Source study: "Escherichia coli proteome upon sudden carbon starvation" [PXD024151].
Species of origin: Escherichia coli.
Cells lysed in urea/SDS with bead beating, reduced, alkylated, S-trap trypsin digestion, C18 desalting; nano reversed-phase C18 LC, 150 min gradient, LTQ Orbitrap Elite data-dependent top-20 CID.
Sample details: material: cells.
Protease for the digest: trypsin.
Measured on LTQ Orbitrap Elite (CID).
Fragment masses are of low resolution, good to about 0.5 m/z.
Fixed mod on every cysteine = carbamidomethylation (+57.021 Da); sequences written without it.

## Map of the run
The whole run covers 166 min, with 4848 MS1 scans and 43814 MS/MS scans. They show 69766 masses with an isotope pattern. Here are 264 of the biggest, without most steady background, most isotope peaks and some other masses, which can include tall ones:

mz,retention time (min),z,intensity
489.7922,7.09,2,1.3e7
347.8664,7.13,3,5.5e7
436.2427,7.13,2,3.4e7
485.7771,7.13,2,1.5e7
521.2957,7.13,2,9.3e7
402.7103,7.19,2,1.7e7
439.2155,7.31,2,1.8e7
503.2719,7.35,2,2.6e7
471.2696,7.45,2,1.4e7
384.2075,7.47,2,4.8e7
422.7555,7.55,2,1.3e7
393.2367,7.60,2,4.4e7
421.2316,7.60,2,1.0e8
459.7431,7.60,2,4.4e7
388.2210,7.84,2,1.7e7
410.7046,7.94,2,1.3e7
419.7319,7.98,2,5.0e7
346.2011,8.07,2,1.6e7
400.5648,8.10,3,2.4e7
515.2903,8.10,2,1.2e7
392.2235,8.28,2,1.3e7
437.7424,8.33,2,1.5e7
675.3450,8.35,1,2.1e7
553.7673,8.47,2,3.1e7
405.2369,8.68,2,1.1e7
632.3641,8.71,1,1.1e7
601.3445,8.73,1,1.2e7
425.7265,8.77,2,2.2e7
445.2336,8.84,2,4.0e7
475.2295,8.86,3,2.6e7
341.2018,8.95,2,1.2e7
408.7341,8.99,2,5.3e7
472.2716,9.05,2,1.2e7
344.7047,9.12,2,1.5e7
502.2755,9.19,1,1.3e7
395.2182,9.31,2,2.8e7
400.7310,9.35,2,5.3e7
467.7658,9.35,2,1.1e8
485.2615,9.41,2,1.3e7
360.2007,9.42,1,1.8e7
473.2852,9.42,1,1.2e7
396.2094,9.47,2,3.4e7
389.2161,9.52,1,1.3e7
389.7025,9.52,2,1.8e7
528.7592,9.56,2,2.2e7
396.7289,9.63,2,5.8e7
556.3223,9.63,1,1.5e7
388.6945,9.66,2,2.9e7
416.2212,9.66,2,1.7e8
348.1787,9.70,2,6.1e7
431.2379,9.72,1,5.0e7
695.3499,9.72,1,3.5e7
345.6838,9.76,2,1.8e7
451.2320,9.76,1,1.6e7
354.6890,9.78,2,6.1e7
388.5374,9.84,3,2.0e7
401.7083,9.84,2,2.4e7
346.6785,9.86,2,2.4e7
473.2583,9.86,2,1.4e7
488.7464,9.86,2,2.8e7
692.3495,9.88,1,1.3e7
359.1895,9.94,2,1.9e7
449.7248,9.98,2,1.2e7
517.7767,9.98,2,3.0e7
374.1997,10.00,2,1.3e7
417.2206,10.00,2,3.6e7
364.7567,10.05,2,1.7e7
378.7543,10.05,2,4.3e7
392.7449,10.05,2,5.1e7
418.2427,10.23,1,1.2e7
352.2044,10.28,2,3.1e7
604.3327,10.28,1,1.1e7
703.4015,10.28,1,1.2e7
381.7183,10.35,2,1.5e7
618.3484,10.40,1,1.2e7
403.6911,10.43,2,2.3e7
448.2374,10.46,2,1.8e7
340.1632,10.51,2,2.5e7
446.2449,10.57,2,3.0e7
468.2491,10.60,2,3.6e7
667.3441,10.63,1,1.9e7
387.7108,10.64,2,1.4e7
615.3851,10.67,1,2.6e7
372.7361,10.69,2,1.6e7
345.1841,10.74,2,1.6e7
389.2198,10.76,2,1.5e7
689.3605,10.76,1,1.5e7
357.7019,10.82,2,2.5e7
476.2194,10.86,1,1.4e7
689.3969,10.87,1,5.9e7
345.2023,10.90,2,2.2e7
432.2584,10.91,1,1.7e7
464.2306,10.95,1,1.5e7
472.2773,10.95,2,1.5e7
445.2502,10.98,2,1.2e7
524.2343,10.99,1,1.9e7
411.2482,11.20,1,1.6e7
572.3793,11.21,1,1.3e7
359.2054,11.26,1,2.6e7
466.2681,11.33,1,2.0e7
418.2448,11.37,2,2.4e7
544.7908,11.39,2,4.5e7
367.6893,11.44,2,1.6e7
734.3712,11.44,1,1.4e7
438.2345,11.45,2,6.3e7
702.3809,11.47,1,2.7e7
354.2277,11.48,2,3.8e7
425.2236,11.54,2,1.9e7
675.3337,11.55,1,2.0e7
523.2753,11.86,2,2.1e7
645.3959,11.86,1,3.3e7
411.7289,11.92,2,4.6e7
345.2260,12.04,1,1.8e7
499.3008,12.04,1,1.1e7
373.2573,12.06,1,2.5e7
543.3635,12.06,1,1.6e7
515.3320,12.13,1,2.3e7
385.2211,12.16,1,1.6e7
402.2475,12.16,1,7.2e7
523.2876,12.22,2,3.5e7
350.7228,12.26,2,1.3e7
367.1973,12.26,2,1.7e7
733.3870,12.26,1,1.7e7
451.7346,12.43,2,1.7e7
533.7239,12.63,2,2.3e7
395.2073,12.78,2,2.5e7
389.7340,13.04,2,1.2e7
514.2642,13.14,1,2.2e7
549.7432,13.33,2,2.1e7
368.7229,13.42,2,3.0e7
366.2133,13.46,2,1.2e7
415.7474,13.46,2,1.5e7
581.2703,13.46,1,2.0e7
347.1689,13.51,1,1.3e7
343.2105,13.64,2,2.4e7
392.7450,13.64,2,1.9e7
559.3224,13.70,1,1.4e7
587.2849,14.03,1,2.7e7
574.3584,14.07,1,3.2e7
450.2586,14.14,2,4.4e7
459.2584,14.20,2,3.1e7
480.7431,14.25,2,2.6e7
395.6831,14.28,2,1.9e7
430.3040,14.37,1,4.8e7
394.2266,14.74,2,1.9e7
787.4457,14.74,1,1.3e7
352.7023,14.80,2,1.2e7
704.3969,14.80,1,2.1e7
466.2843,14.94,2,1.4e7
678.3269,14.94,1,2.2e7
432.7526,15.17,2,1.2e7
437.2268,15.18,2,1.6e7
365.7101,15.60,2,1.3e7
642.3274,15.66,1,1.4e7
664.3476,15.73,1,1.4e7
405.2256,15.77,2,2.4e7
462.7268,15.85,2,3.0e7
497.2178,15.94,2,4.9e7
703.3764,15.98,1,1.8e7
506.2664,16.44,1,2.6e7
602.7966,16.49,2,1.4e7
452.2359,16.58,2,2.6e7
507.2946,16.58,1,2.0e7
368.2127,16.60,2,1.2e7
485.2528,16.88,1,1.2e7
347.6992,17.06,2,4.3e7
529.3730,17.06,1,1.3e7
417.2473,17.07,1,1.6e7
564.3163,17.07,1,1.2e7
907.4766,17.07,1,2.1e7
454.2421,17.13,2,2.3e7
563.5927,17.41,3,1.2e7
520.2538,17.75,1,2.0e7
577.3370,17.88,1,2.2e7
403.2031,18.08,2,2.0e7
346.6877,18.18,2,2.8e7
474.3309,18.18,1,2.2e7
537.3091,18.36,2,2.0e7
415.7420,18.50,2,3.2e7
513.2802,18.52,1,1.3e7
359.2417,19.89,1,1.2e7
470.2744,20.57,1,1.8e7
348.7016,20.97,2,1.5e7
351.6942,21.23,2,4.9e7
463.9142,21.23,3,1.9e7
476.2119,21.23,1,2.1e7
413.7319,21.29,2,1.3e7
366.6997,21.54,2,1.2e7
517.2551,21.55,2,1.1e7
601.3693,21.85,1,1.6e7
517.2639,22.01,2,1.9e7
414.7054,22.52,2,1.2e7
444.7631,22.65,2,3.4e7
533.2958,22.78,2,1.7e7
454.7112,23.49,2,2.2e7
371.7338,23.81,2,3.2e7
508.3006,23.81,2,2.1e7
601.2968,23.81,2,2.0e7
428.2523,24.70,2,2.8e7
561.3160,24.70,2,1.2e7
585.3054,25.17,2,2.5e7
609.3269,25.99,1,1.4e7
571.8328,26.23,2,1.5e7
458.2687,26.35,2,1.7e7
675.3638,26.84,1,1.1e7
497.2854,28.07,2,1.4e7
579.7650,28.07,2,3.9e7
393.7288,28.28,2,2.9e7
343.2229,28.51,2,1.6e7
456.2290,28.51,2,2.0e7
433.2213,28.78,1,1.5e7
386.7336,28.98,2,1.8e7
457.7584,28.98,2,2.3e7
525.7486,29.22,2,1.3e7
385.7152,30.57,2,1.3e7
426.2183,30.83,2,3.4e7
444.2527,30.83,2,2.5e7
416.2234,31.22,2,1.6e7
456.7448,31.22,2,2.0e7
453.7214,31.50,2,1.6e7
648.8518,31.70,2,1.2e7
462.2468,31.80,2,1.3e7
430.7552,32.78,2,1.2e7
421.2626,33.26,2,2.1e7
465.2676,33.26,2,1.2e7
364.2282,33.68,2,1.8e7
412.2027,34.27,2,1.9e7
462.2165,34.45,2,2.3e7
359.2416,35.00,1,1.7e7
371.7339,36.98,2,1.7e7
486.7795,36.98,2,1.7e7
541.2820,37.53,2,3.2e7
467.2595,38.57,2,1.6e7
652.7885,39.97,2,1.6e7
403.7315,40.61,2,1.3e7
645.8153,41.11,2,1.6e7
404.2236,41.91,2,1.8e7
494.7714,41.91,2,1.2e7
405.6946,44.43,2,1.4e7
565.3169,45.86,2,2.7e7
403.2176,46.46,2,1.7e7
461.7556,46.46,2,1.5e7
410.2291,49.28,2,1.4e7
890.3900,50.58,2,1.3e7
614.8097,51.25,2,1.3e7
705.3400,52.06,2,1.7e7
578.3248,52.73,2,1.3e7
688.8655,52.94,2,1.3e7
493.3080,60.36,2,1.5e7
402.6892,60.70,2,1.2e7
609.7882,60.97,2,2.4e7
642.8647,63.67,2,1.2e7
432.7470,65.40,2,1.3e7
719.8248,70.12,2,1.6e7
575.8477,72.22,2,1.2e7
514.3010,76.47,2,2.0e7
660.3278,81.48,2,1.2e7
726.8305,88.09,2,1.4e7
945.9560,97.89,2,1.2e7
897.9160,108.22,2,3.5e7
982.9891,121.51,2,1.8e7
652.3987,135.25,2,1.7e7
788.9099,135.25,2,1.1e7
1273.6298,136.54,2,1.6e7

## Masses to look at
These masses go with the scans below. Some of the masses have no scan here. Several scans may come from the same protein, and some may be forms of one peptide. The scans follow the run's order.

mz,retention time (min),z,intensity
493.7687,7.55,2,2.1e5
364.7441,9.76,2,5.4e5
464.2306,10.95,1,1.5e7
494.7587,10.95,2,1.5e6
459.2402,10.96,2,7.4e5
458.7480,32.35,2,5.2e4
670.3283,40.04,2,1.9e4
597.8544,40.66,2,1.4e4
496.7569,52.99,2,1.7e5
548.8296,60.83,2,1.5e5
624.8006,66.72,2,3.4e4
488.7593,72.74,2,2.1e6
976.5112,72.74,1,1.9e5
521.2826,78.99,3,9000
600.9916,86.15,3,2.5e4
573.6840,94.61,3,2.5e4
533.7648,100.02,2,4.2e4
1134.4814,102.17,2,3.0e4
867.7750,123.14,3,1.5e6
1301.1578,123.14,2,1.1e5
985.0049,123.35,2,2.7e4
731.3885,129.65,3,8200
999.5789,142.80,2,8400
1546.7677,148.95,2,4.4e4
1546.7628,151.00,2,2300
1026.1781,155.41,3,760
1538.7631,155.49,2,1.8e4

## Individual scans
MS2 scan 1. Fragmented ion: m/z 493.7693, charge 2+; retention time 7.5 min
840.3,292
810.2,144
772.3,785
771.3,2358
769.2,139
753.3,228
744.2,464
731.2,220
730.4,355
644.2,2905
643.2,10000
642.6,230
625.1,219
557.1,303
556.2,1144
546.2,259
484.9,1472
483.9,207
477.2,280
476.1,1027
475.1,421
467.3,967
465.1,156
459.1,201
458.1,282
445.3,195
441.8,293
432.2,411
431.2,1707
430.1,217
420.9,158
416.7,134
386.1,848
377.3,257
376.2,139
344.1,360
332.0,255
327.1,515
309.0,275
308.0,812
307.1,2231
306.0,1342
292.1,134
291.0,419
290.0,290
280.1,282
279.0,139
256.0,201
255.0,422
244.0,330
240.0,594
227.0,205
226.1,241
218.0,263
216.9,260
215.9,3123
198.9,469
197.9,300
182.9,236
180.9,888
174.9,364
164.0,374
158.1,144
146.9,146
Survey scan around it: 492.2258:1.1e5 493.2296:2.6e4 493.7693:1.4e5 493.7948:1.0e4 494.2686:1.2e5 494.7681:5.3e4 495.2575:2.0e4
Suggested sequence: SQKPDVNAK
Conf.: secure
Annotated peaks:
y3: 332.0
y4: 431.2
y5: 546.2
y6: 643.2
y7: 771.3
y7²⁺: 386.1
b3: 344.1
b5: 556.2
b8: 840.3
y7-H2O: 753.3
b2-H2O: 197.9
b2-NH3: 198.9
b3-NH3: 327.1
b2 or y4²⁺: 215.9
parent-H2O²⁺: 484.9
y4 13C: 432.2
b5 13C: 557.1
y6 13C: 644.2
y7 13C: 772.3

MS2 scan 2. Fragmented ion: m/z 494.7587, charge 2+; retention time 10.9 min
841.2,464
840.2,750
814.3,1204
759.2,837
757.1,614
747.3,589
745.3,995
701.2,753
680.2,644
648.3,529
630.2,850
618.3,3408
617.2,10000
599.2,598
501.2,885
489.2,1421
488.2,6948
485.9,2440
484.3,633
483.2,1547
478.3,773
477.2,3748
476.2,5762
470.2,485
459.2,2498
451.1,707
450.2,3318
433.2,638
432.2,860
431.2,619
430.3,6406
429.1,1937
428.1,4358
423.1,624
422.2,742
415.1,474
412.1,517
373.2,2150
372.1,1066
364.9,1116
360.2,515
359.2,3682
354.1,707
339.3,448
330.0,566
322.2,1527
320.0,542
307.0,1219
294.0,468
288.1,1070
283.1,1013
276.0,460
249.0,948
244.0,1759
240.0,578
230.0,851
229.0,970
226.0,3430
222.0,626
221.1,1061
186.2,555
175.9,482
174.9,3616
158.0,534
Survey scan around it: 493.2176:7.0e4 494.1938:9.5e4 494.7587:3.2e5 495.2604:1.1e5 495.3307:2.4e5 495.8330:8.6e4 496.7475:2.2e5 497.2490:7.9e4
Suggested sequence: AGDKEEAIR
Conf.: secure
Annotated peaks:
y1: 174.9
y2: 288.1
y3: 359.2
y4: 488.2
y5: 617.2
y6: 745.3
y6²⁺: 373.2
y8²⁺: 459.2
b3: 244.0
b4: 372.1
b5: 501.2
b6: 630.2
b7: 701.2
b8: 814.3
y1-NH3: 158.0
y4-H2O: 470.2
y5-H2O: 599.2
b3-H2O: 226.0
b4-H2O: 354.1
b5-H2O: 483.2
parent-H2O²⁺: 485.9
y3 13C: 360.2
b5-H2O 13C: 484.3
y4 13C: 489.2
y5 13C: 618.3

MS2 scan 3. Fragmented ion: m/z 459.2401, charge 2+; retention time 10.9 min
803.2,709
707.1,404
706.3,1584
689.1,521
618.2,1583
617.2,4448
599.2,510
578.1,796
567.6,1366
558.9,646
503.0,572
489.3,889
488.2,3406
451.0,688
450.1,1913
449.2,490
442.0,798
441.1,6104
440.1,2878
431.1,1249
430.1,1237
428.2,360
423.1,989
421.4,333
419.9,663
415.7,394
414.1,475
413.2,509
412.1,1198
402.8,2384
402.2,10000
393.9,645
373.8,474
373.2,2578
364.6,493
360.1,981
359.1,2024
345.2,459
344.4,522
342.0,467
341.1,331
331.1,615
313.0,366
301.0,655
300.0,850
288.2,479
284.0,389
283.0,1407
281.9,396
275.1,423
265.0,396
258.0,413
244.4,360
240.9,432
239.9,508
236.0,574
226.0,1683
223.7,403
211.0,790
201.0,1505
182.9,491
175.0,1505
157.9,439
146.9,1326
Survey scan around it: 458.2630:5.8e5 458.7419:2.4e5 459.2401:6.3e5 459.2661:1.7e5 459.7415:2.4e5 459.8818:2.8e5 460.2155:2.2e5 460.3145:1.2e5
Compared with scan 2, this peptide measures about 71.04 Da lighter. The two peak together, so the shorter may have broken off the longer in the ion source. Recurring here: that scan's y1, y2, y3, y4, y5 and y6²⁺. Shifted by that mass: that scan's b5 to 430.1 (b4 here).
Suggested sequence: GDKEEAIR
Conf.: secure
Annotated peaks:
y1: 175.0
y2: 288.2
y3: 359.1
y4: 488.2
y5: 617.2
y6²⁺: 373.2
b4: 430.1
y3-H2O: 341.1
y5-H2O: 599.2
y5-H2O²⁺: 300.0
b3-H2O: 283.0
b4-H2O: 412.1
parent-H2O²⁺: 450.1
y4 13C: 489.3
y5 13C: 618.2

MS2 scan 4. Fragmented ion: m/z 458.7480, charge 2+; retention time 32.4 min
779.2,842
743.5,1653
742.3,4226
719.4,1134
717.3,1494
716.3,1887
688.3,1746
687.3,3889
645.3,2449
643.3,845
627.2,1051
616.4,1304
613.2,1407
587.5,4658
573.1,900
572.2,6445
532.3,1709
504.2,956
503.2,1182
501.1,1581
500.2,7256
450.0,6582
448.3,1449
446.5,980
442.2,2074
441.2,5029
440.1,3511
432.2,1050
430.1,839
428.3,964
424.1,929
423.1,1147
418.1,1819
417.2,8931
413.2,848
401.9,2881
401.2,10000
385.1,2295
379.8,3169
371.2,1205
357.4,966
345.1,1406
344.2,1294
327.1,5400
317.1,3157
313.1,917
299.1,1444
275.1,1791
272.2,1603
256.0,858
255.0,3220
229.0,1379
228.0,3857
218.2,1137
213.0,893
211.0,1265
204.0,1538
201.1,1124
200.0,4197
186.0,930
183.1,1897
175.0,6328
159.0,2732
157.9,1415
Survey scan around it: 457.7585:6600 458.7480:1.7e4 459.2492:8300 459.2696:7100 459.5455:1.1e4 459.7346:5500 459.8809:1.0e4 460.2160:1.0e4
Suggested sequence: DRIDLER
Conf.: secure
Annotated peaks:
y1: 175.0
y3: 417.2
y4: 532.3
y5: 645.3
y6²⁺: 401.2
b2: 272.2
b3: 385.1
b4: 500.2
b6: 742.3
parent-H2O²⁺: 450.0
y3 13C: 418.1
b4 13C: 501.1
b6 13C: 743.5

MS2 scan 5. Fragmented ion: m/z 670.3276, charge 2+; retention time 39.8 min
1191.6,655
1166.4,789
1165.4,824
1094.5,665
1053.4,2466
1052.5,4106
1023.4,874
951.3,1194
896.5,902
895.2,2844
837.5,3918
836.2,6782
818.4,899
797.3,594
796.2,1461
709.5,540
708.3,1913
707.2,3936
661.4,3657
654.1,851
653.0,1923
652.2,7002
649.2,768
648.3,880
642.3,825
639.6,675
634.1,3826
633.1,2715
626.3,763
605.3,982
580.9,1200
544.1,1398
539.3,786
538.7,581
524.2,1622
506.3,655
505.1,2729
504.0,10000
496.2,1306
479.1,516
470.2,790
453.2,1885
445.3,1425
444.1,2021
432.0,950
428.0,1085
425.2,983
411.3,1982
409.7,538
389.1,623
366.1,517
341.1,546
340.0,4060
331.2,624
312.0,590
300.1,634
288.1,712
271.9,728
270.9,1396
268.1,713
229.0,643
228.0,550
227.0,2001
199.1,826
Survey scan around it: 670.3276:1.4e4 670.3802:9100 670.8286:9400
Suggested sequence: MRTDEYVQAAR
Conf.: secure
Annotated peaks:
y5: 544.1
y6: 707.2
y7: 836.2
y8: 951.3
y9: 1052.5
b2: 288.1
b3: 389.1
b4: 504.0
b5: 633.1
b6: 796.2
b7: 895.2
b8: 1023.4
b9: 1094.5
b10: 1165.4
y2-NH3: 229.0
y3-NH3: 300.1
y4-NH3: 428.0
y7-H2O: 818.4
y7-H2O²⁺: 409.7
b2-NH3: 270.9
parent-H2O²⁺: 661.4
b4 13C: 505.1
y6 13C: 708.3
b6 13C: 797.3
y9 13C: 1053.4

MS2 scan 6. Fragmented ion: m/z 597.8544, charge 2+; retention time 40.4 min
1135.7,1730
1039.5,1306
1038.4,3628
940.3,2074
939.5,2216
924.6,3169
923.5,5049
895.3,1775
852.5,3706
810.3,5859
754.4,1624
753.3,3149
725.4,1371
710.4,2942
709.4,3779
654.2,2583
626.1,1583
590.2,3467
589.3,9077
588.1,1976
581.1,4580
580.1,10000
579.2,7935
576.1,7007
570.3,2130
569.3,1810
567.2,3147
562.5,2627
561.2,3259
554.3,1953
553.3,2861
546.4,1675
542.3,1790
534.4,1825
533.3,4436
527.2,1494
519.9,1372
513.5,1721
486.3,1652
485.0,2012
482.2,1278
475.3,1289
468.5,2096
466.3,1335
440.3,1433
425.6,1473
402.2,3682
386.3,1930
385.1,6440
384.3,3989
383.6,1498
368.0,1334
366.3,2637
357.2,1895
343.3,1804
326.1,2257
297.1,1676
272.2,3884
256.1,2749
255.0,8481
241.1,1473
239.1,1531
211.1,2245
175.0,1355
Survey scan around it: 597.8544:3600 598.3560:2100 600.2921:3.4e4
Suggested sequence: RVETPAVVAPR
Conf.: secure
Annotated peaks:
y1: 175.0
y2: 272.2
y3: 343.3
y7: 709.4
y8: 810.3
y9: 939.5
y10: 1038.4
y10²⁺: 519.9
b3: 385.1
b4: 486.3
b6: 654.2
b7: 753.3
b8: 852.5
b9: 923.5
y3-NH3: 326.1
b2-NH3: 239.1
b3-NH3: 368.0
a3: 357.2
b3 13C: 386.3
b7 13C: 754.4
b9 13C: 924.6
y10 13C: 1039.5

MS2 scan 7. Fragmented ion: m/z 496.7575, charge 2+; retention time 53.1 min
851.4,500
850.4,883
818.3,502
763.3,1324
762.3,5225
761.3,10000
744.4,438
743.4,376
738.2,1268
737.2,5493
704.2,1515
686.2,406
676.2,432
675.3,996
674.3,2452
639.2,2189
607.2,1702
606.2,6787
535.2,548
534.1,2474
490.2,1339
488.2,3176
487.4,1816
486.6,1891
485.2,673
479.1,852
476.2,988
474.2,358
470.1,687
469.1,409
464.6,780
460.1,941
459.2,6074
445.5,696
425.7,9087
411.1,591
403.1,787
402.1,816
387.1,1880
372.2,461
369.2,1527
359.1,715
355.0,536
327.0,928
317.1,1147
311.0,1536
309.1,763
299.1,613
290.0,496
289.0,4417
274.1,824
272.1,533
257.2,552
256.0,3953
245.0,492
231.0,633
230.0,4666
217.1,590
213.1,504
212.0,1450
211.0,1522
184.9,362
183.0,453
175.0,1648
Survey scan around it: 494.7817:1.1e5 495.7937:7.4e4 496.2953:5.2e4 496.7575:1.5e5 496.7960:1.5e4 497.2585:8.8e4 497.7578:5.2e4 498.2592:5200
Suggested sequence: AALMM[Oxidation]GINR
Conf.: secure
Annotated peaks:
y1: 175.0
y2: 289.0
y3: 402.1
y4: 459.2
y4²⁺: 230.0
y5: 606.2
y6: 737.2
y7: 850.4
y7²⁺: 425.7
b3: 256.0
b4: 387.1
b5: 534.1
b7: 704.2
b8: 818.3
b7-H2O: 686.2
a4: 359.1
y6²⁺ or b4-H2O: 369.2
y4 13C: 460.1
b5 13C: 535.2
y5 13C: 607.2
y6 13C: 738.2
y7 13C: 851.4

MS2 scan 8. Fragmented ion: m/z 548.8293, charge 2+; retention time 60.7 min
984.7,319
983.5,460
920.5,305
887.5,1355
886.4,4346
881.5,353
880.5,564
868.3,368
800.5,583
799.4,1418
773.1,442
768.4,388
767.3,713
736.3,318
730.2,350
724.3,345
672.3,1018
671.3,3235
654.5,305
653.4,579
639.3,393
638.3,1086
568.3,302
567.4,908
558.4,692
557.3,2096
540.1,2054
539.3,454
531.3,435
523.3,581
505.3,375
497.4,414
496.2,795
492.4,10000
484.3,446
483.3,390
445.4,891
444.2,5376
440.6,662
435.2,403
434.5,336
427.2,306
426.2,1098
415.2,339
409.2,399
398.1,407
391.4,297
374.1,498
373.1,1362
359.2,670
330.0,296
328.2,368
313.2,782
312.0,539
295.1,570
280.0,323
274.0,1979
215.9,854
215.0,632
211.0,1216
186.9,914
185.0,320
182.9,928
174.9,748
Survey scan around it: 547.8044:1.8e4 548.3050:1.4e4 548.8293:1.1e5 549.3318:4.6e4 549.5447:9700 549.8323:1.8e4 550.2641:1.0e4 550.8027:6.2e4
Suggested sequence: LPSQNIAVVR
Conf.: secure
Annotated peaks:
y1: 174.9
y2: 274.0
y3: 373.1
y4: 444.2
y5: 557.3
y6: 671.3
y7: 799.4
y8: 886.4
y9: 983.5
y9²⁺: 492.4
b2: 211.0
b7: 724.3
y5-H2O: 539.3
y8-H2O: 868.3
b3-H2O: 280.0
b4-NH3: 409.2
a2: 182.9
a4: 398.1
b4 or y4-H2O: 426.2
y3 13C: 374.1
y5 13C: 558.4
y6 13C: 672.3
y7 13C: 800.5
y8 13C: 887.5
y9 13C: 984.7

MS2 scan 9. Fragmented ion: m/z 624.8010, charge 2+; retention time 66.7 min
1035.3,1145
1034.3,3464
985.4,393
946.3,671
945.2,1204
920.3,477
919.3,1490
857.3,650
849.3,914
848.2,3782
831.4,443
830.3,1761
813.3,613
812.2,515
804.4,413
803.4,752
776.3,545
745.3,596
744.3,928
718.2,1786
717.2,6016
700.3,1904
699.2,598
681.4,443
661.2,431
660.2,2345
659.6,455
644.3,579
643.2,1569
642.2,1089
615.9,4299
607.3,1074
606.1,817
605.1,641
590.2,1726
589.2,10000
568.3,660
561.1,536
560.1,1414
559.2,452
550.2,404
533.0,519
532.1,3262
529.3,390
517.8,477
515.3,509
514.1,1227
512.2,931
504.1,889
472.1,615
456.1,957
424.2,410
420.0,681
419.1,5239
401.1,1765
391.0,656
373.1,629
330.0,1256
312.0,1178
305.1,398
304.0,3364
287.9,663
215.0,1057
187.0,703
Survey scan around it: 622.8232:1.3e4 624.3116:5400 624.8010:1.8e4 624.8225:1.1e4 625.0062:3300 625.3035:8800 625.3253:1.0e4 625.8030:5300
Suggested sequence: LTDAMQGLDER
Conf.: secure
Annotated peaks:
y2: 304.0
y3: 419.1
y5: 589.2
y6: 717.2
y7: 848.2
y8: 919.3
y9: 1034.3
y9²⁺: 517.8
y10²⁺: 568.3
b2: 215.0
b3: 330.0
b4: 401.1
b6: 660.2
b8: 830.3
b9: 945.2
b3-H2O: 312.0
b6-H2O: 642.2
b6-NH3: 643.2
b8-H2O: 812.2
b8-NH3: 813.3
a2: 187.0
a4: 373.1
b5-H2O or y4-H2O: 514.1
y4 or b5: 532.1
y6-NH3 or b7-NH3: 700.3
parent-H2O²⁺: 615.9
y3 13C: 420.0
y5 13C: 590.2
b6-NH3 13C: 644.3
b6 13C: 661.2
y6 13C: 718.2
b8 13C: 831.4
y7 13C: 849.3
y8 13C: 920.3
b9 13C: 946.3
y9 13C: 1035.3

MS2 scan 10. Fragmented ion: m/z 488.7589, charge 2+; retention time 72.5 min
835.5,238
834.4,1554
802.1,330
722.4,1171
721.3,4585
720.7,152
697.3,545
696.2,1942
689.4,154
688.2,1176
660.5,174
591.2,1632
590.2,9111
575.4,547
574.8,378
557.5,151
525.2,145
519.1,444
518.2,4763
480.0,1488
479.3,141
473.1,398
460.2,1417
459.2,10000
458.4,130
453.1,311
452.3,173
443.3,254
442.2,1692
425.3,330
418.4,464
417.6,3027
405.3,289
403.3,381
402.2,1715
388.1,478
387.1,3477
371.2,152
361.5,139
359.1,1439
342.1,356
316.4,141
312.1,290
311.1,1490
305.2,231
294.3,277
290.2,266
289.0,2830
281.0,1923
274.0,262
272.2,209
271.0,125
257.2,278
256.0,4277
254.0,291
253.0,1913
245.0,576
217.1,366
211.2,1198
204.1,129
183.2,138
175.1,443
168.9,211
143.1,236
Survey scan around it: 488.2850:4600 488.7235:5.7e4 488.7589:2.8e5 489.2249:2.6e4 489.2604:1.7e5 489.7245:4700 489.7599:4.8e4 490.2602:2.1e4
Relative to scan 7, the neutral mass is about 16.00 Da lighter. Recurring here: scan 7's b3, b4, y1, y2, y3 and y4. Moved by the same mass: that scan's b5 to 518.2, b7 to 688.2, y5 to 590.2, y6 to 721.3, y7 to 834.4.
Suggested sequence: AALMMGINR
Conf.: secure
Annotated peaks:
y1: 175.1
y2: 289.0
y3: 402.2
y4: 459.2
y5: 590.2
y6: 721.3
y7: 834.4
y7²⁺: 417.6
y8²⁺: 453.1
b2: 143.1
b3: 256.0
b4: 387.1
b5: 518.2
b7: 688.2
y4-NH3: 442.2
a4: 359.1
b4 13C: 388.1
y3 13C: 403.3
y4-NH3 13C: 443.3
y4 13C: 460.2
b5 13C: 519.1
y5 13C: 591.2
y6 13C: 722.4
y7 13C: 835.5

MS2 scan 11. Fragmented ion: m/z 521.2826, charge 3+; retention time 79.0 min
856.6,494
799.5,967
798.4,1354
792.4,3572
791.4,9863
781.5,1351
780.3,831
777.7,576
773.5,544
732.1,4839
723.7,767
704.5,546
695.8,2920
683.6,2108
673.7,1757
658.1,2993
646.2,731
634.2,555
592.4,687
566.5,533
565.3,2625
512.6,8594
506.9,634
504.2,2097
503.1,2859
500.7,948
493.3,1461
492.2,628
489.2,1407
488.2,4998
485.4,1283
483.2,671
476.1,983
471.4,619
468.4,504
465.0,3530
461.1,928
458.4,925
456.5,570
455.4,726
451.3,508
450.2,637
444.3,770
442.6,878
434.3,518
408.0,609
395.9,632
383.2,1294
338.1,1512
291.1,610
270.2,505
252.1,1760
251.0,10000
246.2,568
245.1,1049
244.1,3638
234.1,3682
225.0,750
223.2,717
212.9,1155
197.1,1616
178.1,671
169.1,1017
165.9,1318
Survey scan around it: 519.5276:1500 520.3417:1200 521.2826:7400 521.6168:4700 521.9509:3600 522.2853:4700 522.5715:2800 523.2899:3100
Suggested sequence: VPAKPVNCMGLTFK
Conf.: uncertain
Annotated peaks:
y5: 565.3
y7: 856.6
y12²⁺: 683.6
y13²⁺: 732.1
y13³⁺: 488.2
b2: 197.1
b5: 493.3
b6: 592.4
a2: 169.1
y5 13C: 566.5

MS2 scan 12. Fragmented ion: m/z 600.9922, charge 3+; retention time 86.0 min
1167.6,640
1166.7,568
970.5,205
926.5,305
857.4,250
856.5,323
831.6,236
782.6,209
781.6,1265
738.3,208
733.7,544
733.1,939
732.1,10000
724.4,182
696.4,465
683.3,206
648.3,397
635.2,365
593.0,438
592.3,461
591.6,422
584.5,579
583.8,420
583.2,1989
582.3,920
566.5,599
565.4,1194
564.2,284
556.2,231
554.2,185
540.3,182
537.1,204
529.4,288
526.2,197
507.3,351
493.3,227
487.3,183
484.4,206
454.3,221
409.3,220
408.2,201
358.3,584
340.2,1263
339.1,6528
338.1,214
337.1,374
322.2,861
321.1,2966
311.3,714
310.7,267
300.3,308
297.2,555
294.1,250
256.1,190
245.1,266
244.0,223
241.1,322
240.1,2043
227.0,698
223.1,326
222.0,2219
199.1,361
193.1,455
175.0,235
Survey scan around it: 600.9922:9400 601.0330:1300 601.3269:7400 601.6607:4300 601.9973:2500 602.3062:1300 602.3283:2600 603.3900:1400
Suggested sequence: [Gln->pyro-Glu]-QKVPAKPVNCMGLTFK
Conf.: secure
Annotated peaks:
y2: 294.1
y5: 565.4
y6: 696.4
y7: 856.5
y8: 970.5
y10: 1166.7
y10²⁺: 583.8
y12²⁺: 683.3
y13²⁺: 732.1
y14²⁺: 781.6
b2: 240.1
b3: 339.1
b5: 507.3
b6: 635.2
b8: 831.6
b2-H2O: 222.0
b3-H2O: 321.1
a3: 311.3
y5 13C: 566.5

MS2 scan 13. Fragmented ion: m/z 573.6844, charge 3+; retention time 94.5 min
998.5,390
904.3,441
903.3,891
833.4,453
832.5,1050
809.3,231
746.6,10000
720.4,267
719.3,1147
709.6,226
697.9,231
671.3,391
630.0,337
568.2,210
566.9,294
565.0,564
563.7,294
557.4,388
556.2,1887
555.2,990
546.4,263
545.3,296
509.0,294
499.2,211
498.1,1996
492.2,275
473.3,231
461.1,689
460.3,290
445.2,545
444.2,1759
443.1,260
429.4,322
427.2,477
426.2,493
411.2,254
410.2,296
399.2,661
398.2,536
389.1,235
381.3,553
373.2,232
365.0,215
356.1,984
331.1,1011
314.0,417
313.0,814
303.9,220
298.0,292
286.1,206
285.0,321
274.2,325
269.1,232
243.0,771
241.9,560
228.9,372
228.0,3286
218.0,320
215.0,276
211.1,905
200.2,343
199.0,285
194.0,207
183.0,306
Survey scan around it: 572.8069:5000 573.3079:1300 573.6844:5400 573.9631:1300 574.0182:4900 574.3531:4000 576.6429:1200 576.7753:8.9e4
Against scan 8, this peptide measures about 622.39 Da heavier. Recurring here: that scan's y2, y3, y4 and y6.
Suggested sequence: LNPGLKLPSQNIAVVR
Conf.: secure
Annotated peaks:
y2: 274.2
y3: 373.2
y4: 444.2
y6: 671.3
y13²⁺: 697.9
y14²⁺: 746.6
y14³⁺: 498.1
b2: 228.0
y3-NH3: 356.1
b2-NH3: 211.1
b7-NH3: 719.3
y4 13C: 445.2
b7-NH3 13C: 720.4

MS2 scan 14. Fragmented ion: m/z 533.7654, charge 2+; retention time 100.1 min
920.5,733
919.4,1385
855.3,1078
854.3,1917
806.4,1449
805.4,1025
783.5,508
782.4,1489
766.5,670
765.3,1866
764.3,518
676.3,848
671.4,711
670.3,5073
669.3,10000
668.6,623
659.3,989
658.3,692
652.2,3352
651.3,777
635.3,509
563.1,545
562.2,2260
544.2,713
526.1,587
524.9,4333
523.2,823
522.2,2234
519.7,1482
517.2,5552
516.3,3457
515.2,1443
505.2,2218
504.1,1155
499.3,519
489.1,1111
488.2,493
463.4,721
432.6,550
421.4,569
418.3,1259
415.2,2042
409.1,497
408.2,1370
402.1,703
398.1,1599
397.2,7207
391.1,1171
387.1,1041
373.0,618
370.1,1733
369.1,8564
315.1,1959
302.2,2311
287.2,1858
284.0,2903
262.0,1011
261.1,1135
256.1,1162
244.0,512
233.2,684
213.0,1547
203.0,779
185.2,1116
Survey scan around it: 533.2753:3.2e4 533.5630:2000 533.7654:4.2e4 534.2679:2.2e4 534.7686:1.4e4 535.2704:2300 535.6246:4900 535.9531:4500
Suggested sequence: no confident match

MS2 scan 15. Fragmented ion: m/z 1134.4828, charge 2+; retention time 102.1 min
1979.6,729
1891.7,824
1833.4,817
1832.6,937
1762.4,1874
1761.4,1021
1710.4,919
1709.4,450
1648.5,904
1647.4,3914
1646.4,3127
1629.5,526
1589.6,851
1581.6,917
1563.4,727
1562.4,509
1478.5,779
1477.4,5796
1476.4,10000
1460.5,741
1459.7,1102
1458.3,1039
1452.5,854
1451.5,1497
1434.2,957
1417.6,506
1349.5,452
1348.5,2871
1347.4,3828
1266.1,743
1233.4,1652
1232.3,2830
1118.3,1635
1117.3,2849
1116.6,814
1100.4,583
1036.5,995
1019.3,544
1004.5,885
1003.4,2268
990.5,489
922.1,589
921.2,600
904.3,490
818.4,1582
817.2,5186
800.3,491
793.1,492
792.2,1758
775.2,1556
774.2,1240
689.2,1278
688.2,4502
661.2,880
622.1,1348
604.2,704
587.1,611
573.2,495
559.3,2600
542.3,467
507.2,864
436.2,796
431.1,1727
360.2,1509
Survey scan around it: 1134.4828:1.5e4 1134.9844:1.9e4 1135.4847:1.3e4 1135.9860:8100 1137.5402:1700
Suggested sequence: SSNFADGIEDDNWEEQAANR
Conf.: secure
Annotated peaks:
y3: 360.2
y4: 431.1
y5: 559.3
y6: 688.2
y7: 817.2
y8: 1003.4
y9: 1117.3
y10: 1232.3
y11: 1347.4
y12: 1476.4
y13: 1589.6
y14: 1646.4
y15: 1761.4
y16: 1832.6
y17²⁺: 990.5
b4: 436.2
b5: 507.2
b6: 622.1
b8: 792.2
b9: 921.2
b10: 1036.5
b13: 1451.5
b15: 1709.4
y5-NH3: 542.3
y7-NH3: 800.3
y9-NH3: 1100.4
y12-H2O: 1458.3
y14-NH3: 1629.5
b6-H2O: 604.2
b7-H2O: 661.2
b8-H2O: 774.2
b8-NH3: 775.2
b9-NH3: 904.3
b10-NH3: 1019.3
b14-H2O: 1562.4
b14-NH3: 1563.4
b17-NH3: 1891.7
y6 13C: 689.2
b8 13C: 793.1
y7 13C: 818.4
y8 13C: 1004.5
y9 13C: 1118.3
y10 13C: 1233.4
y11 13C: 1348.5
b13 13C: 1452.5
y12 13C: 1477.4
y14 13C: 1647.4
y16 13C: 1833.4

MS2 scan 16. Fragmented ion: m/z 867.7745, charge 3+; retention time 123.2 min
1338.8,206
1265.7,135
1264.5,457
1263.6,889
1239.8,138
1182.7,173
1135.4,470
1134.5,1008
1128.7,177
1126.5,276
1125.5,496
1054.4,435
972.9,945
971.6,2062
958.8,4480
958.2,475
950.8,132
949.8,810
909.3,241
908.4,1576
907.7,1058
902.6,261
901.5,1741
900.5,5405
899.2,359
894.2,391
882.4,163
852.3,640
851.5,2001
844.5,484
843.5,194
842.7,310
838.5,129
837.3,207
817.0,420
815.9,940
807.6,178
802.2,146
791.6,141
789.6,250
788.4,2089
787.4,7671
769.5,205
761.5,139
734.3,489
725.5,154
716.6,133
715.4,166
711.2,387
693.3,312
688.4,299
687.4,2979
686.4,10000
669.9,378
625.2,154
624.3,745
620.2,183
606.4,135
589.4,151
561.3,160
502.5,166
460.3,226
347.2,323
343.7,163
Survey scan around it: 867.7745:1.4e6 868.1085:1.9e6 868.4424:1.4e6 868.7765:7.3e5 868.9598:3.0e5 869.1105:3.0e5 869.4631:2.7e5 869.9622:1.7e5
Suggested sequence: NHDTGVSPVFAGGVEYAITPEIATR
Conf.: secure
Annotated peaks:
y3: 347.2
y4: 460.3
y6: 686.4
y7: 787.4
y8: 900.5
y9: 971.6
y10: 1134.5
y11: 1263.6
b6: 624.3
b7: 711.2
b10: 1054.4
b11: 1125.5
b14²⁺: 669.9
b15²⁺: 734.3
b16²⁺: 815.9
b17²⁺: 851.5
b18²⁺: 907.7
b19²⁺: 958.8
y7-H2O: 769.5
b7-H2O: 693.3
b19-H2O²⁺ or b19-NH3²⁺: 949.8
b6 13C: 625.2
y6 13C: 687.4
y7 13C: 788.4
y8 13C: 901.5
b11 13C: 1126.5
y10 13C: 1135.4
y11 13C: 1264.5

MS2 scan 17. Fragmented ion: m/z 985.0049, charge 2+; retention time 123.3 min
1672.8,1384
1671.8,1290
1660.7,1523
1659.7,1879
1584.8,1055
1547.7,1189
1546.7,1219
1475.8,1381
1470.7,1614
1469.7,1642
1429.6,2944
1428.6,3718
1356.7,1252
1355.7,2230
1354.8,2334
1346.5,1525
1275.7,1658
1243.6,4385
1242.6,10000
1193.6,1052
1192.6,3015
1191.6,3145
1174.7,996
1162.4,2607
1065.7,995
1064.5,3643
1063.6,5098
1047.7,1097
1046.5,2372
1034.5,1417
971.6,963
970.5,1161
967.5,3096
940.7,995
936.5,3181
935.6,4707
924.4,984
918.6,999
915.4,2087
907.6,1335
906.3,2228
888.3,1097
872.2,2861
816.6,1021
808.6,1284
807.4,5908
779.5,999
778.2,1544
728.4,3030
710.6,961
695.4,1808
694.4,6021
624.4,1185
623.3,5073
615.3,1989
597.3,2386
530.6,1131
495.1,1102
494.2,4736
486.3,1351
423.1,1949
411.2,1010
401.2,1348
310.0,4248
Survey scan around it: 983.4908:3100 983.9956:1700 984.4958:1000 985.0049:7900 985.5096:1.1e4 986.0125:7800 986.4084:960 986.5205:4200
Suggested sequence: LLASDDYQQQLAEAIYK
Conf.: secure
Annotated peaks:
y2: 310.0
y4: 494.2
y5: 623.3
y6: 694.4
y7: 807.4
y8: 935.6
y9: 1063.6
y10: 1191.6
y11: 1354.8
y12: 1469.7
y13: 1584.8
y14: 1671.8
y15²⁺: 872.2
b6: 615.3
b7: 778.2
b8: 906.3
b9: 1034.5
b10: 1162.4
b11: 1275.7
b12: 1346.5
b13: 1475.8
b14: 1546.7
b15: 1659.7
y9-NH3: 1046.5
b6-H2O: 597.3
y4 13C: 495.1
y5 13C: 624.4
y6 13C: 695.4
y7 13C: 808.6
y8 13C: 936.5
y9-NH3 13C: 1047.7
y9 13C: 1064.5
y11 13C: 1355.7
y12 13C: 1470.7
b14 13C: 1547.7
b15 13C: 1660.7
y14 13C: 1672.8

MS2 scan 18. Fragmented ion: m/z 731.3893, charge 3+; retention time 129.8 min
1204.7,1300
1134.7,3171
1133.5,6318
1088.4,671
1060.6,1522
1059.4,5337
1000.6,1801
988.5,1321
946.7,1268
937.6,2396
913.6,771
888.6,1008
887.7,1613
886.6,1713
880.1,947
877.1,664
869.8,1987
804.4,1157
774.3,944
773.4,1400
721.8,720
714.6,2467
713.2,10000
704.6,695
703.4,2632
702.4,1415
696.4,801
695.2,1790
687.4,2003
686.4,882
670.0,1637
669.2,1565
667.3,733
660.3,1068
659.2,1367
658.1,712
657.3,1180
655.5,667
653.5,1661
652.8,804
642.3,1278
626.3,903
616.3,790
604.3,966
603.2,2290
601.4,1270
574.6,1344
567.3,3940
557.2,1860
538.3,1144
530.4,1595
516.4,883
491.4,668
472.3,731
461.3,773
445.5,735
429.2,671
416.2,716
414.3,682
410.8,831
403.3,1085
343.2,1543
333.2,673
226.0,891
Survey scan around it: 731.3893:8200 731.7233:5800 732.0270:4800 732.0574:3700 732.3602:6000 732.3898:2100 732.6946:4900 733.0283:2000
Suggested sequence: TDKMQSLALAPVGNLDSYIR
Conf.: secure
Annotated peaks:
y4: 538.3
y8: 937.6
y10: 1133.5
y10²⁺: 567.3
y11: 1204.7
y11²⁺: 603.2
y13²⁺: 695.2
b7: 804.4
b10: 1059.4
b10²⁺: 530.4
b13²⁺: 657.3
b19-H2O²⁺: 1000.6
b9 or y18²⁺: 988.5
b10 13C: 1060.6
y10 13C: 1134.7

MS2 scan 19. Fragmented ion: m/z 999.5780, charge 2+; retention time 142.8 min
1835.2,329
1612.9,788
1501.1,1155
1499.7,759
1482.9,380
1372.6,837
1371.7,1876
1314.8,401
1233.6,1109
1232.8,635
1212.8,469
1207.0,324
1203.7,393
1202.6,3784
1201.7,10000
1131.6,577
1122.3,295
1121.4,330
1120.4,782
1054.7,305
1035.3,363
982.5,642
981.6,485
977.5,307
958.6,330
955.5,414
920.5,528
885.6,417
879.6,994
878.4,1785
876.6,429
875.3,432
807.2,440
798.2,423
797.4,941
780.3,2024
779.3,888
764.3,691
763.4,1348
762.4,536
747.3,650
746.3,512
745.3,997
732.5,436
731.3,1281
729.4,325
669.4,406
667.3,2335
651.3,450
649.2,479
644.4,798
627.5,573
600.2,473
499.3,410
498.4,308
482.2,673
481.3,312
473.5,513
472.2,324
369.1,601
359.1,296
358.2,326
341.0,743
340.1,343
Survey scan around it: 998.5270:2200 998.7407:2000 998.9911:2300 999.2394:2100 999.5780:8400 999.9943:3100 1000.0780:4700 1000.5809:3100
Suggested sequence: QTGVIQGLPLLFSGNNLVK
Conf.: secure
Annotated peaks:
y6: 644.4
y7: 731.3
y8: 878.4
y11: 1201.7
y12: 1314.8
y13: 1371.7
y14: 1499.7
y15: 1612.9
b5: 499.3
b8: 797.4
b4-NH3: 369.1
b5-H2O: 481.3
b5-NH3: 482.2
b7-NH3: 667.3
b8-H2O: 779.3
b8-NH3: 780.3
a4: 358.2
b8 13C: 798.2
y8 13C: 879.6
y11 13C: 1202.6
y13 13C: 1372.6

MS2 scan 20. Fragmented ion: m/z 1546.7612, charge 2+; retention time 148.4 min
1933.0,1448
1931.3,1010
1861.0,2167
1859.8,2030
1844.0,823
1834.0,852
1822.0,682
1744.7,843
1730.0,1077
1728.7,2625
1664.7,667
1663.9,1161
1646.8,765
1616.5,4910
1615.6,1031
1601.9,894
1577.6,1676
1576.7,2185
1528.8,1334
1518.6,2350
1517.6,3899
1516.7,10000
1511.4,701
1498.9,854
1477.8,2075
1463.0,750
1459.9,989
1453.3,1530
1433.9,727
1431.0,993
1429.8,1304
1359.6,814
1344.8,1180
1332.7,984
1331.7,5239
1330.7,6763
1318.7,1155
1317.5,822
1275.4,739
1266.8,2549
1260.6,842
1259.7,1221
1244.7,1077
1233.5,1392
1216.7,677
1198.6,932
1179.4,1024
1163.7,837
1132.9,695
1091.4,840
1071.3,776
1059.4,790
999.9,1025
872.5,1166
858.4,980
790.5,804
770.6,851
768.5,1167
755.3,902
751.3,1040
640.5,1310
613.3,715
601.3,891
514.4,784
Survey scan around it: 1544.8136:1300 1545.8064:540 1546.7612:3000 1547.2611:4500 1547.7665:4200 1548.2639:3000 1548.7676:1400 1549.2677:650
Suggested sequence: AANAFDVDGETAAMLVSVAM[Oxidation]NDDQPIAVLK
Conf.: probable
Annotated peaks:
y6: 640.5
y7: 768.5
y11: 1259.7
y12: 1330.7
y13: 1429.8
y14: 1516.7
y16: 1728.7
y17: 1859.8
y29²⁺: 1511.4
b11: 1091.4
b13: 1233.5
b15: 1477.8
b16: 1576.7
b17: 1663.9
b19: 1834.0
b13-NH3: 1216.7
b17-NH3: 1646.8
b18-H2O: 1744.7
y11 13C: 1260.6
y12 13C: 1331.7
y13 13C: 1431.0
y14 13C: 1517.6
b16 13C: 1577.6
b17 13C: 1664.7

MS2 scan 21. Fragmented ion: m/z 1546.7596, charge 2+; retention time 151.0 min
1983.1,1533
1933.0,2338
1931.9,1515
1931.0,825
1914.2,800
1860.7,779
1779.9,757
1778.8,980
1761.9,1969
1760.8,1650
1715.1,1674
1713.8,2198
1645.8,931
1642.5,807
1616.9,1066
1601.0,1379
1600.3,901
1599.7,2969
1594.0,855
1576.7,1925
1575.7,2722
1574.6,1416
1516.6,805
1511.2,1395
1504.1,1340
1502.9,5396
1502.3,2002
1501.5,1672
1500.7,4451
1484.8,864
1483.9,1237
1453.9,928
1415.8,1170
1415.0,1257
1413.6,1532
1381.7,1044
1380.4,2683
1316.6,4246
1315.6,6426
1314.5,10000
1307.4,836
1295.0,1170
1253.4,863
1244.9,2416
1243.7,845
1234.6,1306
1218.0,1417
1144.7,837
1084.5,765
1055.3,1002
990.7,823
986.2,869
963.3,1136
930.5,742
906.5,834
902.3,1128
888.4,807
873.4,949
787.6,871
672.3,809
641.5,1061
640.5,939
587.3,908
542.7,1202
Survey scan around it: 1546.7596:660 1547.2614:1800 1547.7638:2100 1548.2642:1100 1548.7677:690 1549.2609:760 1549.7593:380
Suggested sequence: AANAFDVDGETAAM[Oxidation]LVSVAMNDDQPIAVLK
Conf.: probable
Annotated peaks:
y12: 1314.5
y13: 1413.6
y14: 1500.7
y15: 1599.7
y17²⁺: 930.5
y18: 1931.0
y29²⁺: 1511.2
b14: 1380.4
b18: 1778.8
y29-H2O²⁺: 1502.3
b7-NH3: 672.3
b16-H2O: 1574.6
b18-H2O: 1760.8
y12 13C: 1315.6
y14 13C: 1501.5
b18 13C: 1779.9

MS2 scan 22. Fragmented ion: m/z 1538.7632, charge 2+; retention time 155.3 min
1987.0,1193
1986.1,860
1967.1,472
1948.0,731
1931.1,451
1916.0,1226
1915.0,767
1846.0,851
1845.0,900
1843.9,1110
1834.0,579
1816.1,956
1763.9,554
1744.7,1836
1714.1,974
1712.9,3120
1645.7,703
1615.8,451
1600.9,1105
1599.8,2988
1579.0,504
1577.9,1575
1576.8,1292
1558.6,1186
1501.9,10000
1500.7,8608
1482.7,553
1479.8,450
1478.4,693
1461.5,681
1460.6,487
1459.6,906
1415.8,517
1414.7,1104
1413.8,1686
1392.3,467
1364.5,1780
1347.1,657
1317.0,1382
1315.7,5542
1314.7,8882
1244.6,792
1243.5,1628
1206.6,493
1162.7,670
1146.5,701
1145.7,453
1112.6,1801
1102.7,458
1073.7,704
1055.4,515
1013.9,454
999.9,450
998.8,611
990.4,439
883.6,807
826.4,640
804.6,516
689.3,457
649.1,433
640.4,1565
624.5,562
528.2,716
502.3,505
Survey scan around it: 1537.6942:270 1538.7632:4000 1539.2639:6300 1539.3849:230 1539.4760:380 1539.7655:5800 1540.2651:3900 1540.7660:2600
Relative to scan 21, this peptide measures about 15.99 Da lighter. Shared peaks include scan 21's y12, y13, y14 and y15. Shifted by that mass: that scan's b14 to 1364.5, y18 to 1915.0.
Suggested sequence: AANAFDVDGETAAMLVSVAMNDDQPIAVLK
Conf.: secure
Annotated peaks:
y6: 640.4
y8: 883.6
y10: 1112.6
y11: 1243.5
y12: 1314.7
y13: 1413.8
y14: 1500.7
y15: 1599.8
y16: 1712.9
y17: 1843.9
y18: 1915.0
y19: 1986.1
b7: 689.3
b10: 990.4
b14: 1364.5
b16: 1576.8
b19: 1834.0
y14-H2O: 1482.7
b15-H2O: 1459.6
b16-H2O: 1558.6
b17-H2O: 1645.7
b18-H2O: 1744.7
b20-NH3: 1948.0
y11 13C: 1244.6
y12 13C: 1315.7
y13 13C: 1414.7
b16 13C: 1577.9
y15 13C: 1600.9
y16 13C: 1714.1
y17 13C: 1845.0
y19 13C: 1987.0

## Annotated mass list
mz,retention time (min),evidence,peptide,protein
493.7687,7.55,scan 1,SQKPDVNAK,hybO
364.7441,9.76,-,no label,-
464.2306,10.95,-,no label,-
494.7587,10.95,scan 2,AGDKEEAIR,fruB
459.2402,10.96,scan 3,GDKEEAIR,fruB
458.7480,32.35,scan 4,DRIDLER,waaY
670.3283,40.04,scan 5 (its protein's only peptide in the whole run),MRTDEYVQAAR,dam (rests on one peptide)
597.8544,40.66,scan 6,RVETPAVVAPR,amiB
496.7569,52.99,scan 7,AALMM[Oxidation]GINR,fis
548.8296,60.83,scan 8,LPSQNIAVVR,pstS
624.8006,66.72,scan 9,LTDAMQGLDER,rpoH
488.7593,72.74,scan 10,AALMMGINR,fis
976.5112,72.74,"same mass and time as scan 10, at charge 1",AALMMGINR,fis
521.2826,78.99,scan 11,VPAKPVNCMGLTFK (only a guess),"pyrD, if the peptide is right"
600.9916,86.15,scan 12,[Gln->pyro-Glu]-QKVPAKPVNCMGLTFK,pyrD
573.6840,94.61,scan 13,LNPGLKLPSQNIAVVR,pstS
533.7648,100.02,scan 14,no label,-
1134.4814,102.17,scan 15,SSNFADGIEDDNWEEQAANR,rpoH
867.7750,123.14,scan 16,NHDTGVSPVFAGGVEYAITPEIATR,ompA
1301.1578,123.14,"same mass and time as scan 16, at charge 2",NHDTGVSPVFAGGVEYAITPEIATR,ompA
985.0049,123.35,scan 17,LLASDDYQQQLAEAIYK,amiB
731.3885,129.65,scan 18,TDKMQSLALAPVGNLDSYIR,rpoH
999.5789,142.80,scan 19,QTGVIQGLPLLFSGNNLVK,amiB
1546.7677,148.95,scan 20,AANAFDVDGETAAMLVSVAM[Oxidation]NDDQPIAVLK,fruB
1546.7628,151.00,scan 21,AANAFDVDGETAAM[Oxidation]LVSVAMNDDQPIAVLK,fruB
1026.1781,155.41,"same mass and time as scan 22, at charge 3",AANAFDVDGETAAMLVSVAMNDDQPIAVLK,fruB
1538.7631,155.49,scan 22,AANAFDVDGETAAMLVSVAMNDDQPIAVLK,fruB

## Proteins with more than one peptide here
- Scans 2, 3, 20, 21 and 22: 3 peptides of Multiphosphoryl transfer protein (fruB, P69812). These scans cover residues 15-23 and 220-249 of its 376 residues.
- Scans 6, 17 and 19: 3 peptides of N-acetylmuramoyl-L-alanine amidase AmiB (amiB, P26365). These scans cover residues 65-83, 142-152 and 394-410 of its 445 residues.
- Scans 8 and 13: 2 peptides of Phosphate-binding protein PstS (pstS, P0AG82). These scans cover residues 144-159 of its 346 residues.
- Scans 9, 15 and 18: 3 peptides of RNA polymerase sigma factor RpoH (rpoH, P0AGB5). These scans cover residues 2-21 and 205-235 of its 284 residues.